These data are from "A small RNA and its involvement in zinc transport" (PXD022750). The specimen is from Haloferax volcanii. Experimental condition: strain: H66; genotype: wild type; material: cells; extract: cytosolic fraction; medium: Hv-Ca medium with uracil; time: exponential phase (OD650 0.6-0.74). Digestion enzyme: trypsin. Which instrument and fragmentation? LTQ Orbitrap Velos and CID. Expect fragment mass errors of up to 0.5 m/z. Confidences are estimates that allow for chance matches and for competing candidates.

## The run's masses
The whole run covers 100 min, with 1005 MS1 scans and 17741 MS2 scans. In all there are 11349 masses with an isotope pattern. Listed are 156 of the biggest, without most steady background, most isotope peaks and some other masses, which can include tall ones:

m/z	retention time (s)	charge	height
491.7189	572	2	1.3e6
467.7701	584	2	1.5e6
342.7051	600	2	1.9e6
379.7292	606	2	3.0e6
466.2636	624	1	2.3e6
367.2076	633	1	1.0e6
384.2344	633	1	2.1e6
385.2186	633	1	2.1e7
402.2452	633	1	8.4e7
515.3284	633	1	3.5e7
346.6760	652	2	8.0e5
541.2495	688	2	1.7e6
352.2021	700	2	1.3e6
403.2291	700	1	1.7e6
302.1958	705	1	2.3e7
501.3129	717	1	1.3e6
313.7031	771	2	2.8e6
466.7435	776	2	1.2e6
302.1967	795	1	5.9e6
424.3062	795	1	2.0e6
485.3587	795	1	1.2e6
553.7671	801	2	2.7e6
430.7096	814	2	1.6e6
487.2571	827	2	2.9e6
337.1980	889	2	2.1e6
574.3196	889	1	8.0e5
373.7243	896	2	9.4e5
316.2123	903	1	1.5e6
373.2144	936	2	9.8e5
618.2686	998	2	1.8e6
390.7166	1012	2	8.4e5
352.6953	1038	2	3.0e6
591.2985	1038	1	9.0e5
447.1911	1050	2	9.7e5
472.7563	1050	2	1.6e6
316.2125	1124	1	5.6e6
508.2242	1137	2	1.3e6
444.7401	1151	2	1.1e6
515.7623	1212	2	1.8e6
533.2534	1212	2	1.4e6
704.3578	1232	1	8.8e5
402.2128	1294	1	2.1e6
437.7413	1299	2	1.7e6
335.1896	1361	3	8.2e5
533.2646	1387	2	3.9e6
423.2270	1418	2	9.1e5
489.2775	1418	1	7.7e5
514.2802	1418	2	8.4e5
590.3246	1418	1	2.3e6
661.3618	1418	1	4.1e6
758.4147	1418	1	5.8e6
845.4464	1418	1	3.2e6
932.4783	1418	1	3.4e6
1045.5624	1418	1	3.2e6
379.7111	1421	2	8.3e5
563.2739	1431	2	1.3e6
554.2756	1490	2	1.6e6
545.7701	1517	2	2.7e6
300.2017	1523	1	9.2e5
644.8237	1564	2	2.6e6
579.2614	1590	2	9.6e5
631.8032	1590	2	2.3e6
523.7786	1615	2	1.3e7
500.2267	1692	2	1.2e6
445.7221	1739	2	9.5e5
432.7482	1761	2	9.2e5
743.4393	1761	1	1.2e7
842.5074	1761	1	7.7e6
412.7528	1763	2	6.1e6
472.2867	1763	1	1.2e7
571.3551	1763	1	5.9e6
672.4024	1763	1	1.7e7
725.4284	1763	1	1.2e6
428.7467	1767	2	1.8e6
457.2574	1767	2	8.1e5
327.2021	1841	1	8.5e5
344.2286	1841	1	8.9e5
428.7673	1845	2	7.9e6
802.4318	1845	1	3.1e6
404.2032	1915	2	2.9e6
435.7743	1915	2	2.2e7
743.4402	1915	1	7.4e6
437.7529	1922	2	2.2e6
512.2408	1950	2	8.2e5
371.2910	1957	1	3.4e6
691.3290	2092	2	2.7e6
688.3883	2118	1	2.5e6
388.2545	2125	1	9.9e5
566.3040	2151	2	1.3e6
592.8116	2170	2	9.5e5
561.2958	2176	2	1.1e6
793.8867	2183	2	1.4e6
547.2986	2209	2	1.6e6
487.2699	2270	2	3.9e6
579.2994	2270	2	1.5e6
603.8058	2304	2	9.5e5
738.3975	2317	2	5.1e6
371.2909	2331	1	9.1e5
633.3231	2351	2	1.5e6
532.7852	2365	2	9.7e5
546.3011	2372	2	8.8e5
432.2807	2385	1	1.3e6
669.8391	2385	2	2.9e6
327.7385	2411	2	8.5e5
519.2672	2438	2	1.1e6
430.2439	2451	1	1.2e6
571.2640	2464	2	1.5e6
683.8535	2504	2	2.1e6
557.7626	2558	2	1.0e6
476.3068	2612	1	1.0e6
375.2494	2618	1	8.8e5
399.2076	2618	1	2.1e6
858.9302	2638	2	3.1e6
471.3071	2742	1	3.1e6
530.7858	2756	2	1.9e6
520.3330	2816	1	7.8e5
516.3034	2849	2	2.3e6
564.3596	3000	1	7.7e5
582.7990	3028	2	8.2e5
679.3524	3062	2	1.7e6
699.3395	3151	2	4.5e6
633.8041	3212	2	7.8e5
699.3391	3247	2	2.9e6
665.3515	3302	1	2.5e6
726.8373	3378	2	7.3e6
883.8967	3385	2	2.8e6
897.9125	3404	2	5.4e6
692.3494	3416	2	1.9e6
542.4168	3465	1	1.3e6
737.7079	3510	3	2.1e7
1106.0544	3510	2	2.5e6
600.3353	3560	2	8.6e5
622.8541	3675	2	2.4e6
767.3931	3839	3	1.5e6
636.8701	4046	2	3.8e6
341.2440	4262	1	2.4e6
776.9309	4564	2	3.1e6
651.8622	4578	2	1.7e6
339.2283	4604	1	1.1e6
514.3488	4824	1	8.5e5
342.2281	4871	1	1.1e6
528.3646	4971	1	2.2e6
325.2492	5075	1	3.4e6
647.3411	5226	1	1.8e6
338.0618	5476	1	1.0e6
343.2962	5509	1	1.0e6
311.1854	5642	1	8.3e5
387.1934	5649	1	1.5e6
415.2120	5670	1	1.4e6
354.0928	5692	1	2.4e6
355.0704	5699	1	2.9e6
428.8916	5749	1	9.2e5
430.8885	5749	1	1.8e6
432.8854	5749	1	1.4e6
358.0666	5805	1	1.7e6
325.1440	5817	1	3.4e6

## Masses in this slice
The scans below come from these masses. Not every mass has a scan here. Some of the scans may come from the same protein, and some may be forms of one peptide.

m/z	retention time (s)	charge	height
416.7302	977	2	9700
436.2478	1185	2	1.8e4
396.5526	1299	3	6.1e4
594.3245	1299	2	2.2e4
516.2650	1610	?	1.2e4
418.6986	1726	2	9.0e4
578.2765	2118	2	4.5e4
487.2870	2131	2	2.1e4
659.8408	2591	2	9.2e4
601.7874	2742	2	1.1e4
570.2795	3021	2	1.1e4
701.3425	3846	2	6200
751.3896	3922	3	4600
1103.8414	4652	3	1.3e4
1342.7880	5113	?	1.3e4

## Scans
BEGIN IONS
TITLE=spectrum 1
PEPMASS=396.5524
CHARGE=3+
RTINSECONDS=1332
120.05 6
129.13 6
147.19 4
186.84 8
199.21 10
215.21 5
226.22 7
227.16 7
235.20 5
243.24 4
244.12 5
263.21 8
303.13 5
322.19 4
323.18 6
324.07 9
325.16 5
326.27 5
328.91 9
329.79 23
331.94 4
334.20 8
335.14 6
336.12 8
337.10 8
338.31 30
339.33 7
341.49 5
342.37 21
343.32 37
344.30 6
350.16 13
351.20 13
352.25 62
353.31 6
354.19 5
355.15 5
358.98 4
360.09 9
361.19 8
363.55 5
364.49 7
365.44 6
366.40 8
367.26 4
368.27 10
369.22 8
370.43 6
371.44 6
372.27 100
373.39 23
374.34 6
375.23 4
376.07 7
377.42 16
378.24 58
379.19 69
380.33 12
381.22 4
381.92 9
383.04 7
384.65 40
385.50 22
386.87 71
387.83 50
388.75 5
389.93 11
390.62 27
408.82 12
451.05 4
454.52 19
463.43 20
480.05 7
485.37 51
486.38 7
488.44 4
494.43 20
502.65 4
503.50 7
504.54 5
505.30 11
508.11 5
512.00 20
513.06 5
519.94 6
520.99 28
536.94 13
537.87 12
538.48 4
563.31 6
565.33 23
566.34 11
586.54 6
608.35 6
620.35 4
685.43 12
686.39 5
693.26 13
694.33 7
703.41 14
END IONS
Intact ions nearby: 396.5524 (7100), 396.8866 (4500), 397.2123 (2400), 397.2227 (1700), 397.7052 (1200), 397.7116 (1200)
Interpreted peaks: {"372.27": "y3", "352.25": "b6²⁺", "485.37": "y4", "343.32": "b6-H2O²⁺", "520.99": "y9²⁺", "373.39": "y3 isotope", "342.37": "y6²⁺", "463.43": "y8²⁺", "703.41": "b6", "408.82": "b7²⁺", "505.30": "b4", "186.84": "y3²⁺", "263.21": "b2", "486.38": "y4 isotope", "586.54": "y5", "147.19": "y1"}
Call: FDKNPTIPQK
Confidence in the match: 98%
From: Uncharacterized protein (JK351_19775, A0A8T5CJA7)

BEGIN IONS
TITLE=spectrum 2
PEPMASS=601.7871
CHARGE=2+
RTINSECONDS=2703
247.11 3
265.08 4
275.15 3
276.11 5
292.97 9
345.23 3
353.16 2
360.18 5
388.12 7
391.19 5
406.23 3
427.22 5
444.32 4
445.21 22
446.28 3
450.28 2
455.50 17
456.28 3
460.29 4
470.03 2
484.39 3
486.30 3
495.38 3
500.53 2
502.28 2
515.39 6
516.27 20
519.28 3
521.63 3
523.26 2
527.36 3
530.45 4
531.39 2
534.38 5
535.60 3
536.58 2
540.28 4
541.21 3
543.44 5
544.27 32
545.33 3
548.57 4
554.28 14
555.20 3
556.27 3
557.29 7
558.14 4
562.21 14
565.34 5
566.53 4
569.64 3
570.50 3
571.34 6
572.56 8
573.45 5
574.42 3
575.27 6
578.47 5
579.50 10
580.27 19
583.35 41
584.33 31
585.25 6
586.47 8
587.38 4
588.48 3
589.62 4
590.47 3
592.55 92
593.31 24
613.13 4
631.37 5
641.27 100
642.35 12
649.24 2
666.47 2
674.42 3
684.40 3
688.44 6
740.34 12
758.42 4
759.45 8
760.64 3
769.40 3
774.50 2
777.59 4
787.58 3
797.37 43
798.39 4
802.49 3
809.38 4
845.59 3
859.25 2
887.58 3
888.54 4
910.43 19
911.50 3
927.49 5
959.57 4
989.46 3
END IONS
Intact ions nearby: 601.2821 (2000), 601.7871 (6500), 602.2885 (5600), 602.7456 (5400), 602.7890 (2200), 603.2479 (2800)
Interpreted peaks: {"641.27": "y5", "592.55": "precursor-H2O²⁺", "797.37": "y7", "544.27": "b5-H2O", "445.21": "b4-H2O", "910.43": "y8", "554.28": "y4", "562.21": "b5", "642.35": "y5 isotope", "740.34": "y6", "292.97": "b2", "276.11": "y2", "631.37": "b6-H2O", "927.49": "b8", "391.19": "y3", "265.08": "a2", "798.39": "y7 isotope", "446.28": "b4-H2O isotope", "275.15": "b2-H2O", "911.50": "y8 isotope", "406.23": "b3", "555.20": "y4 isotope", "545.33": "b5-H2O isotope", "649.24": "b6"}
Call: EYIGVSYDTR
Confidence in the match: 99%
From: Uncharacterized protein (JK351_19775, A0A8T5CJA7)

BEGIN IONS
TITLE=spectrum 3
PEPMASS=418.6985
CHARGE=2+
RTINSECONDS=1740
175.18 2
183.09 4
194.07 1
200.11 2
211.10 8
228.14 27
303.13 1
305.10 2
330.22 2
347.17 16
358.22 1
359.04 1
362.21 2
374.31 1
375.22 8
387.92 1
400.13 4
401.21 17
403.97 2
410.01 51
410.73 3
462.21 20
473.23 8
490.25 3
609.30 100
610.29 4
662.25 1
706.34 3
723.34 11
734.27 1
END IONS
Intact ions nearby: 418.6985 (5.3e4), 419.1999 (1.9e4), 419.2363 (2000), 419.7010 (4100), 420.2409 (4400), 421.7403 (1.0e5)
Interpreted peaks: {"609.30": "y5", "410.01": "precursor-H2O²⁺", "228.14": "b2", "462.21": "y4", "347.17": "y3", "723.34": "y6", "211.10": "b2-NH3", "375.22": "b3", "473.23": "b4-NH3", "610.29": "y5 isotope", "706.34": "y6-NH3", "490.25": "b4", "305.10": "y5²⁺", "175.18": "y1", "330.22": "y3-NH3", "200.11": "a2", "662.25": "b6", "358.22": "b3-NH3"}
Call: LNFDGDR
Confidence in the match: 99%
From: Uncharacterized protein (JK351_19775, A0A8T5CJA7)

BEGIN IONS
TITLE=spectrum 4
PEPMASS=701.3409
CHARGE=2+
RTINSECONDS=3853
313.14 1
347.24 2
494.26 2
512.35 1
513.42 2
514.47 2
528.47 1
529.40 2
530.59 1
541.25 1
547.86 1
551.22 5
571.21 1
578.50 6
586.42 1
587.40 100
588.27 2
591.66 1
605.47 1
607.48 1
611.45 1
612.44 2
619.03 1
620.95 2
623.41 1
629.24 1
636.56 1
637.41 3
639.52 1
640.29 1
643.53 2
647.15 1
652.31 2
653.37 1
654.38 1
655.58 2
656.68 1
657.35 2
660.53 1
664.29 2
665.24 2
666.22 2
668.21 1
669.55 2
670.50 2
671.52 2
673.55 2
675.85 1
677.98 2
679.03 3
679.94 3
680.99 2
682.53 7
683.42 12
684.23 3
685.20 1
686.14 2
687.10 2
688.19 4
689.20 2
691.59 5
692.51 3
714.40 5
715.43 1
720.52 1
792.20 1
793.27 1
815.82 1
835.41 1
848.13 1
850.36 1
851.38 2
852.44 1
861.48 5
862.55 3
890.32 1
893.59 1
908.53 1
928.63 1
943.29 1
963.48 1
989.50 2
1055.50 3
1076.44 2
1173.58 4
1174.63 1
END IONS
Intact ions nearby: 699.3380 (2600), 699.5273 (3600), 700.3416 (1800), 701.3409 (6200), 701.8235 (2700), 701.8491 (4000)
Interpreted peaks: {"587.40": "y10²⁺", "861.48": "y7", "551.22": "y5", "714.40": "y6", "1173.58": "y10", "862.55": "y7 isotope", "1055.50": "b9", "851.38": "b7", "347.24": "y3", "989.50": "y8", "852.44": "b7 isotope", "715.43": "y6 isotope", "1174.63": "y10 isotope"}
Call: DLPSQFYGFTAR
Confidence in the match: 99%
From: ArsR family transcriptional regulator (JK351_19675, A0A8T5CJ78)

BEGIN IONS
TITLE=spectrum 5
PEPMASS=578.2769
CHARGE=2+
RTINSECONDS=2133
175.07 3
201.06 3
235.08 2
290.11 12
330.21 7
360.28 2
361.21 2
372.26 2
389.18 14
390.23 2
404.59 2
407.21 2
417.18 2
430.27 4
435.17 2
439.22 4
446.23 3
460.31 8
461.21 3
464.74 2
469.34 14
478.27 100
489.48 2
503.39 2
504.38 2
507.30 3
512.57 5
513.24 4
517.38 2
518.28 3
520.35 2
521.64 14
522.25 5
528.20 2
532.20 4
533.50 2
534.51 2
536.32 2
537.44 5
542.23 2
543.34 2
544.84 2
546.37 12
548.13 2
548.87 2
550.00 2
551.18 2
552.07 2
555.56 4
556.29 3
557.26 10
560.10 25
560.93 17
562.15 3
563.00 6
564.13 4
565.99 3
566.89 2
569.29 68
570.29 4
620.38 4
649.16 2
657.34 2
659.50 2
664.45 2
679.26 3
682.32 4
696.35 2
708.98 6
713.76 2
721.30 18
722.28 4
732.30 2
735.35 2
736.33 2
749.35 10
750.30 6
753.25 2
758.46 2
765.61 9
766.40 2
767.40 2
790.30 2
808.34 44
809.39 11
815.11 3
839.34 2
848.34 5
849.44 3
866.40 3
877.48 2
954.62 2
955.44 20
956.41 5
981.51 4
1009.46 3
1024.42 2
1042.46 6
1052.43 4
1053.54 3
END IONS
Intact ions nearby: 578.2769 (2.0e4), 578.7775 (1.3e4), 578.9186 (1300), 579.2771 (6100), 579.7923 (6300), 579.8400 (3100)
Interpreted peaks: {"478.27": "y8²⁺", "569.29": "precursor-H2O²⁺", "808.34": "y7", "955.44": "y8", "721.30": "y6", "389.18": "y3", "469.34": "y8-H2O²⁺", "521.64": "y9²⁺", "290.11": "y2", "809.39": "y7 isotope", "557.26": "y5-NH3", "749.35": "b7-H2O", "460.31": "y4", "330.21": "b3-H2O", "1042.46": "y9", "956.41": "y8 isotope", "848.34": "b8-H2O", "981.51": "b9", "722.28": "y6 isotope", "201.06": "b2", "866.40": "b8", "175.07": "y1", "461.21": "y4 isotope", "556.29": "y5-H2O", "679.26": "b6-NH3", "435.17": "b4", "407.21": "a4", "390.23": "y3 isotope"}
Call: LSFSM(ox)NAVDR
Confidence in the match: 99%
From: Uncharacterized protein (JK351_19775, A0A8T5CJA7)

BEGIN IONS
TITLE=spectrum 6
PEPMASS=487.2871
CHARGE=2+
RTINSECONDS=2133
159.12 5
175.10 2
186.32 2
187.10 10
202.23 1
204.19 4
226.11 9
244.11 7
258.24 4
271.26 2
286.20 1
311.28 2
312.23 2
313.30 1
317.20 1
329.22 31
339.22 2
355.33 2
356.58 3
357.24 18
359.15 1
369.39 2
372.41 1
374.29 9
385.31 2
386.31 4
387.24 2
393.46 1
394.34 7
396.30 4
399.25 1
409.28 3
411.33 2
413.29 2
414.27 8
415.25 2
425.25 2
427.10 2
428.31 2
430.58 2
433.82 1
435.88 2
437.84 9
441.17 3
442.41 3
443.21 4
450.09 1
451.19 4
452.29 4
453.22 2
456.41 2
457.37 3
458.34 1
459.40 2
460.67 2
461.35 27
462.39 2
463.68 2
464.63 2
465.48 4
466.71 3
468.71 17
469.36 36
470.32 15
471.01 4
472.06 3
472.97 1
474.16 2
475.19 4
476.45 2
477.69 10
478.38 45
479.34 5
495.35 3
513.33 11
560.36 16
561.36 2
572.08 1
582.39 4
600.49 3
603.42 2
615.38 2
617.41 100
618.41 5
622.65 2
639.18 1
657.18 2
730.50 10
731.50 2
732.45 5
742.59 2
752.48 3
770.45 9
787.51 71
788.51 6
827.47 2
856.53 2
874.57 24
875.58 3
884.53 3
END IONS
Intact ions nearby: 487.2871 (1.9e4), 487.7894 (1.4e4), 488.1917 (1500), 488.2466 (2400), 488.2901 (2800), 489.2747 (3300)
Interpreted peaks: {"617.41": "y7", "787.51": "y9", "478.38": "precursor-H2O²⁺", "329.22": "a4", "461.35": "y5", "874.57": "y10", "357.24": "b4", "560.36": "y6", "513.33": "b6", "187.10": "b2", "730.50": "y8", "770.45": "b9", "226.11": "b3-H2O", "437.84": "y10²⁺", "374.29": "y4", "414.27": "b5", "394.34": "y9²⁺", "244.11": "b3", "788.51": "y9 isotope", "618.41": "y7 isotope", "159.12": "a2", "396.30": "b5-H2O", "386.31": "a5", "204.19": "y2", "582.39": "b7-H2O", "443.21": "y5-H2O", "875.58": "y10 isotope", "495.35": "b6-H2O", "752.48": "b9-H2O", "731.50": "y8 isotope", "462.39": "y5 isotope", "415.25": "b5 isotope", "561.36": "y6 isotope"}
Call: VSGLGVSGLGK
Confidence in the match: 99%
From: Uncharacterized protein (JK351_19775, A0A8T5CJA7)

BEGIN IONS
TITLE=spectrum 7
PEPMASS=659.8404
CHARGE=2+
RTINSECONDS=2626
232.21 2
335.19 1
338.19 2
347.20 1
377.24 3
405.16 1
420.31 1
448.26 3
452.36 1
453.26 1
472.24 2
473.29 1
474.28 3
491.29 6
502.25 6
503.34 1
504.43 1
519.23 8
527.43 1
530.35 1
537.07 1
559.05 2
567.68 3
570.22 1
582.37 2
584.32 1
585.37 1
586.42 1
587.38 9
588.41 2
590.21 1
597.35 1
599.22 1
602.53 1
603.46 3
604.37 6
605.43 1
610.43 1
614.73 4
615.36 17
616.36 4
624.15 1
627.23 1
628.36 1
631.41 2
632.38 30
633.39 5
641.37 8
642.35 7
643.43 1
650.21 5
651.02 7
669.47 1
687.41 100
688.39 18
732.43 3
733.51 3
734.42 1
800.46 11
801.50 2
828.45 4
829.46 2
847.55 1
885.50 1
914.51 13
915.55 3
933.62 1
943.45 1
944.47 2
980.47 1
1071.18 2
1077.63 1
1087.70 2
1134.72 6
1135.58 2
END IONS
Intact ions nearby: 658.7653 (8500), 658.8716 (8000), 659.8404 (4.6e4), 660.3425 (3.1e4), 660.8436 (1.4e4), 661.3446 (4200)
Interpreted peaks: {"687.41": "y7", "632.38": "b6", "688.39": "y7 isotope", "615.36": "b6-NH3", "914.51": "y9", "800.46": "y8", "519.23": "b5", "651.02": "precursor-H2O²⁺", "502.25": "b5-NH3", "604.37": "a6", "1134.72": "y11", "633.39": "b6 isotope", "828.45": "b8", "616.36": "b6-NH3 isotope", "915.55": "y9 isotope", "603.46": "y12²⁺", "474.28": "y5-NH3", "377.24": "a4", "801.50": "y8 isotope", "1135.58": "y11 isotope", "829.46": "b8 isotope", "503.34": "b5-NH3 isotope"}
Call: IAGYNIPVGSDGR
Confidence in the match: 99%
From: Uncharacterized protein (JK351_19775, A0A8T5CJA7)

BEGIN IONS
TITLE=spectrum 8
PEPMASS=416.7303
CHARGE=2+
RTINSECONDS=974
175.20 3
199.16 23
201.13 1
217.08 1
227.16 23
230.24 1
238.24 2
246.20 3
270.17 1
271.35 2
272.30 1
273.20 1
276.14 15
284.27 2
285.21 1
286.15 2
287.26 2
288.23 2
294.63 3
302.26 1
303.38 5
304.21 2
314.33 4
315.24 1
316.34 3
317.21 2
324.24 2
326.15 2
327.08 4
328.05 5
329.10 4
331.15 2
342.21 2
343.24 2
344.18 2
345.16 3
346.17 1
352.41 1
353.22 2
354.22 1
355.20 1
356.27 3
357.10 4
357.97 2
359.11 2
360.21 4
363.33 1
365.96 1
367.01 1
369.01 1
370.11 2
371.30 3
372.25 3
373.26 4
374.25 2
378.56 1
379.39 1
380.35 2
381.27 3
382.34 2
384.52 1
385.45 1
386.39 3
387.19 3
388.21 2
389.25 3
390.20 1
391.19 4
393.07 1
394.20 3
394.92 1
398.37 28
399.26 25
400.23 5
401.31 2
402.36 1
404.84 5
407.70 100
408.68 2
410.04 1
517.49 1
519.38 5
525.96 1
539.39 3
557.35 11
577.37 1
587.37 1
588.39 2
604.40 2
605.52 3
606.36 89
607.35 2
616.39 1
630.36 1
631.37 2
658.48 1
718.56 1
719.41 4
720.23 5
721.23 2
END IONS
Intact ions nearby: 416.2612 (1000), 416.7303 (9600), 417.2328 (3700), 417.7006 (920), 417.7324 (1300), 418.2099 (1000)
Interpreted peaks: {"407.70": "precursor-H2O²⁺", "606.36": "y5", "199.16": "a2", "227.16": "b2", "276.14": "y2", "557.35": "b5", "519.38": "y4", "373.26": "y3-H2O", "719.41": "y6", "391.19": "y3", "314.33": "b3", "175.20": "y1", "539.39": "b5-H2O", "588.39": "y5-H2O", "607.35": "y5 isotope"}
Call: LLSQDTR
Confidence in the match: 99%
From: ArsR family transcriptional regulator (JK351_19675, A0A8T5CJ78)

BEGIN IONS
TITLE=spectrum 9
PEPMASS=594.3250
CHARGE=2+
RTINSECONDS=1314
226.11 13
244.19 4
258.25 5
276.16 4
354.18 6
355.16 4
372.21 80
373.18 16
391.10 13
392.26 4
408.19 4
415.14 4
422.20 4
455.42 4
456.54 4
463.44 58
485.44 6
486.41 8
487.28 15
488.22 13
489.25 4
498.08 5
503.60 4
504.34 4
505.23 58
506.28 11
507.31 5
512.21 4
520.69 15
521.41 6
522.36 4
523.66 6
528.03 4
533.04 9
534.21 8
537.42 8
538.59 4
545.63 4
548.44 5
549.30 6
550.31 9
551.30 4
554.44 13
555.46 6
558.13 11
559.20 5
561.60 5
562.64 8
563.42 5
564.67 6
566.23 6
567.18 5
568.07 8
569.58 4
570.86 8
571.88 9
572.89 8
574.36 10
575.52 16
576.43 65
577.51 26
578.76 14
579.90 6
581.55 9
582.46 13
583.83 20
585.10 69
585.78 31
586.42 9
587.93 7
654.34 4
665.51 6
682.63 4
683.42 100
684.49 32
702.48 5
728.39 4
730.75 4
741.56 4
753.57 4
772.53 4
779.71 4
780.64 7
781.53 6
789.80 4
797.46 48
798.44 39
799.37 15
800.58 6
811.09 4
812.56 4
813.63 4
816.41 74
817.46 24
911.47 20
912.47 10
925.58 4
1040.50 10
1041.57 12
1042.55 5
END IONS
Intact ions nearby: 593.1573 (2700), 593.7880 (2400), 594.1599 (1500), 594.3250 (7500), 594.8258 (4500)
Same neutral mass as scan 1, at another charge and at about the same time. The peaks in common include scan 1's b4, y3, y4, y5, y8²⁺ and y9²⁺.
Interpreted peaks: {"683.42": "y6", "372.21": "y3", "816.41": "b7", "585.10": "precursor-H2O²⁺", "505.23": "b4", "463.44": "y8²⁺", "797.46": "y7", "684.49": "y6 isotope", "817.46": "b7 isotope", "487.28": "b4-H2O", "520.69": "y9²⁺", "391.10": "b3", "1041.57": "b9", "506.28": "b4 isotope", "1040.50": "y9", "586.42": "y5", "485.44": "y4", "354.18": "y3-H2O", "1042.55": "b9 isotope", "925.58": "y8", "392.26": "b3 isotope"}
Call: FDKNPTIPQK
Confidence in the match: 99%
From: Uncharacterized protein (JK351_19775, A0A8T5CJA7)

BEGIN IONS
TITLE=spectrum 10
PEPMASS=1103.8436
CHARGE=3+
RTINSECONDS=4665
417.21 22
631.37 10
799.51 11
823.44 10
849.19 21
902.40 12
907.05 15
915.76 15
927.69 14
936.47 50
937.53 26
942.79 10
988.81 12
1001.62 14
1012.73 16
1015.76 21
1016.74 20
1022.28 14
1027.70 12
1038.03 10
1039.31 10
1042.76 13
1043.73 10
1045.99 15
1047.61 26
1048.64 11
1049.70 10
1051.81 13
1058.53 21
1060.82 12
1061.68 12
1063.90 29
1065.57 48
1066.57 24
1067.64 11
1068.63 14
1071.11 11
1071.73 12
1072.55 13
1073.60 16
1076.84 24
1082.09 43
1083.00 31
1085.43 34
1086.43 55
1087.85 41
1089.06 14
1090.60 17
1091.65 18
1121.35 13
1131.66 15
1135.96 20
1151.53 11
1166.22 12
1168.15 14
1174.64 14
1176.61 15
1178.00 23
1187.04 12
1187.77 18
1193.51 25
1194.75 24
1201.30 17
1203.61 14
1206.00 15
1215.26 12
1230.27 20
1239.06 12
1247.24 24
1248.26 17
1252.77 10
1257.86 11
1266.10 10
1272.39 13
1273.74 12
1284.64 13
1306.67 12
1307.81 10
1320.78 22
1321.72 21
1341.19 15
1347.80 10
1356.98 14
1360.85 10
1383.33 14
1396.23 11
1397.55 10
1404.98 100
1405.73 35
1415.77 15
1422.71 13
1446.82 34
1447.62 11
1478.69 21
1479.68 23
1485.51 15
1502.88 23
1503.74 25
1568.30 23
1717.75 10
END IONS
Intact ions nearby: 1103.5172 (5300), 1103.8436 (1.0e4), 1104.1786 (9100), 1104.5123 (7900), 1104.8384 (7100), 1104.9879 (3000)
Interpreted peaks: {"1404.98": "y25²⁺", "936.47": "y8", "1065.57": "y9", "1446.82": "b27²⁺", "937.53": "y8 isotope", "1193.51": "y10", "1247.24": "y22²⁺", "1066.57": "y9 isotope", "1479.68": "y13 isotope", "1320.78": "y23²⁺", "417.21": "y3", "1478.69": "y13", "1058.53": "b20²⁺", "1045.99": "y18²⁺", "1168.15": "y20²⁺", "1203.61": "y21²⁺", "1187.04": "b22²⁺", "1306.67": "y11", "1307.81": "y11 isotope", "631.37": "y5", "1266.10": "b24²⁺", "1717.75": "b16"}
Call: VDGNDPAFSADEKEEILGDLQESAM(ox)DVIER picked at isotope +1
Confidence in the match: 99%
From: Malate dehydrogenase (mdh, Q9P9L2)

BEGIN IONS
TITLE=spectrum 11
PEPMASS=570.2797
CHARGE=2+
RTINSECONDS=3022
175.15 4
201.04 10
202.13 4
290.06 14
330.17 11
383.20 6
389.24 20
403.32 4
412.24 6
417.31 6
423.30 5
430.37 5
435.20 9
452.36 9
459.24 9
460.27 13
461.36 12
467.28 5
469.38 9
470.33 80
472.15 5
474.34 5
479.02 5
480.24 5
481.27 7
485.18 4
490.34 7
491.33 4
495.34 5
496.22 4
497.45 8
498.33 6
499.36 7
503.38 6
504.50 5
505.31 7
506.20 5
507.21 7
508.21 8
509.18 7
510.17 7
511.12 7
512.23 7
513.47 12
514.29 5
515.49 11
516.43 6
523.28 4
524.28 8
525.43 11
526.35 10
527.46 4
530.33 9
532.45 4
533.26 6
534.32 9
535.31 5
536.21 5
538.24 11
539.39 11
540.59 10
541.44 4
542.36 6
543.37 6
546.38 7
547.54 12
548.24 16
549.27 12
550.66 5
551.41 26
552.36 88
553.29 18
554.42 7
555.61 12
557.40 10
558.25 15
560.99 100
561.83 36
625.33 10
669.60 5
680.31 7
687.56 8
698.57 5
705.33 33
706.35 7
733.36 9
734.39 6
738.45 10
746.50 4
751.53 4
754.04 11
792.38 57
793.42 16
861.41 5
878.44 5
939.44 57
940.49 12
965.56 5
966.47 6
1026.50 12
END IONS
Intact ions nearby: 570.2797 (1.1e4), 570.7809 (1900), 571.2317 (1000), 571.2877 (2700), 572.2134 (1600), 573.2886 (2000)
Relative to scan 5, this peptide measures about 15.99 Da lighter. Shared peaks include scan 5's b2, b4, y1, y2, y3 and y4. Moved by the same mass, divided by the ion's charge: scan 5's b9 to 965.56, y6 to 705.33, y7 to 792.38, y8 to 939.44, y8²⁺ to 470.33.
Interpreted peaks: {"560.99": "precursor-H2O²⁺", "470.33": "y8²⁺", "939.44": "y8", "792.38": "y7", "705.33": "y6", "389.24": "y3", "793.42": "y7 isotope", "548.24": "b5-H2O", "290.06": "y2", "460.27": "y4", "1026.50": "y9", "940.49": "y8 isotope", "330.17": "b3-H2O", "538.24": "a5", "201.04": "b2", "733.36": "b7-H2O", "435.20": "b4", "680.31": "b6", "706.35": "y6 isotope", "417.31": "b4-H2O", "965.56": "b9", "175.15": "y1"}
Call: LSFSMNAVDR
Confidence in the match: 99%
From: Uncharacterized protein (JK351_19775, A0A8T5CJA7)

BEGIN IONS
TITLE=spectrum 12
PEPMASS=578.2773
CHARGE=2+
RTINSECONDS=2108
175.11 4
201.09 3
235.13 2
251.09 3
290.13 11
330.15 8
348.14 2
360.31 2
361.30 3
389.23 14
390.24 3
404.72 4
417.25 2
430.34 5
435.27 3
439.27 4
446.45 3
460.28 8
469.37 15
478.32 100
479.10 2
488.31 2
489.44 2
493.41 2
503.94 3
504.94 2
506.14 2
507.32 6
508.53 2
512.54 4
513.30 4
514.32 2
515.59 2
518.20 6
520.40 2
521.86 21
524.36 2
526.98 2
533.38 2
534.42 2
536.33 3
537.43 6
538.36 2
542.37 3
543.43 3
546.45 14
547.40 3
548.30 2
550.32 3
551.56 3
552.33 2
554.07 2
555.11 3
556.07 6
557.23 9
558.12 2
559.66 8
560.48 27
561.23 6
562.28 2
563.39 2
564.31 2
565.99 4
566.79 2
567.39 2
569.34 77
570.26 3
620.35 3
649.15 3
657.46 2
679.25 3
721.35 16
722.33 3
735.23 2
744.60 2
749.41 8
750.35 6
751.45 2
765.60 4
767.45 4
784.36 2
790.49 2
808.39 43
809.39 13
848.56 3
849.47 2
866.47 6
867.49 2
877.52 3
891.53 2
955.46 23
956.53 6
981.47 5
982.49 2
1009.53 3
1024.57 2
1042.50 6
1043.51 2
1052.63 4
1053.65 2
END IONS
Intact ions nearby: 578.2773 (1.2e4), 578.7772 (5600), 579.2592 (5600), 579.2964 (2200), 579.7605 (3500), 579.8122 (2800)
The same precursor as scan 5 and at about the same time. The peaks in common include that scan's y3, y4, y6, y7, y8, y8²⁺, y9 and y9²⁺.
Interpreted peaks: {"478.32": "y8²⁺", "569.34": "precursor-H2O²⁺", "808.39": "y7", "955.46": "y8", "521.86": "y9²⁺", "721.35": "y6", "469.37": "y8-H2O²⁺", "389.23": "y3", "809.39": "y7 isotope", "290.13": "y2", "557.23": "y5-NH3", "460.28": "y4", "330.15": "b3-H2O", "749.41": "b7-H2O", "1042.50": "y9", "866.47": "b8", "956.53": "y8 isotope", "981.47": "b9", "767.45": "b7", "175.11": "y1", "435.27": "b4", "722.33": "y6 isotope", "201.09": "b2", "390.24": "y3 isotope", "679.25": "b6-NH3", "558.12": "y5-NH3 isotope", "564.31": "b5-H2O", "1043.51": "y9 isotope", "982.49": "b9 isotope", "867.49": "b8 isotope"}
Call: LSFSM(ox)NAVDR
Confidence in the match: 99%
From: Uncharacterized protein (JK351_19775, A0A8T5CJA7)

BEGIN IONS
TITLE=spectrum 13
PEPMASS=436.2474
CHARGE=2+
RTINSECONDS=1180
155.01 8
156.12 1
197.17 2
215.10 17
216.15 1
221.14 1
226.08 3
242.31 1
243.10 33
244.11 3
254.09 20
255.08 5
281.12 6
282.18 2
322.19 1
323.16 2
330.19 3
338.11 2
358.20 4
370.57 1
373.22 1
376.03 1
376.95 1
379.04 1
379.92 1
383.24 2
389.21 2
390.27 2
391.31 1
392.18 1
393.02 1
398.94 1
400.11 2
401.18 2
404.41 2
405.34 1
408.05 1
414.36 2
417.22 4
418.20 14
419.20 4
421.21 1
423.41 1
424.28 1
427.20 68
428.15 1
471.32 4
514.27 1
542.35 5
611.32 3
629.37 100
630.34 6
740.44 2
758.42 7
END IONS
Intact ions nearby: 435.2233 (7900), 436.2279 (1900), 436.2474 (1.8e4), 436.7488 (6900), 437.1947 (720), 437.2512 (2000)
Interpreted peaks: {"629.37": "y6", "427.20": "precursor-H2O²⁺", "243.10": "b2", "215.10": "a2", "758.42": "y7", "630.34": "y6 isotope", "542.35": "y5", "471.32": "y4", "358.20": "y3", "330.19": "b3", "383.24": "b4-H2O", "740.44": "y7-H2O"}
Call: IESALNPK
Confidence in the match: 99%
From: Uncharacterized protein (JK351_19775, A0A8T5CJA7)

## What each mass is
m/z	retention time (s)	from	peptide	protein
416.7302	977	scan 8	LLSQDTR	ArsR family transcriptional regulator (A0A8T5CJ78)
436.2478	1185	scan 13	IESALNPK	Uncharacterized protein (A0A8T5CJA7)
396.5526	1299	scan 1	FDKNPTIPQK	Uncharacterized protein (A0A8T5CJA7)
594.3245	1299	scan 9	FDKNPTIPQK	Uncharacterized protein (A0A8T5CJA7)
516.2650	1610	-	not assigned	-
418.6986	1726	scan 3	LNFDGDR	Uncharacterized protein (A0A8T5CJA7)
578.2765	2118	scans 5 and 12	LSFSM(ox)NAVDR	Uncharacterized protein (A0A8T5CJA7)
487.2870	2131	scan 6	VSGLGVSGLGK	Uncharacterized protein (A0A8T5CJA7)
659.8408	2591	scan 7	IAGYNIPVGSDGR	Uncharacterized protein (A0A8T5CJA7)
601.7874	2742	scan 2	EYIGVSYDTR	Uncharacterized protein (A0A8T5CJA7)
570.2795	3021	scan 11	LSFSMNAVDR	Uncharacterized protein (A0A8T5CJA7)
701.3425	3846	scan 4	DLPSQFYGFTAR	ArsR family transcriptional regulator (A0A8T5CJ78)
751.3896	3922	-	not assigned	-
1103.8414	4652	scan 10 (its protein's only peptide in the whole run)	VDGNDPAFSADEKEEILGDLQESAM(ox)DVIER picked at isotope +1	mdh (rests on one peptide)
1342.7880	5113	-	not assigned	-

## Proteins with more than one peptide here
- Scans 1, 2, 3, 5, 6, 7, 9, 11, 12 and 13: 7 peptides of Uncharacterized protein (JK351_19775, A0A8T5CJA7). These scans cover residues 30-40, 48-57, 83-95, 127-133, 148-157, 164-171 and 176-185 of its 213 residues.
- Scans 4 and 8: 2 peptides of ArsR family transcriptional regulator (JK351_19675, A0A8T5CJ78). These scans cover residues 23-29 and 86-97 of its 162 residues.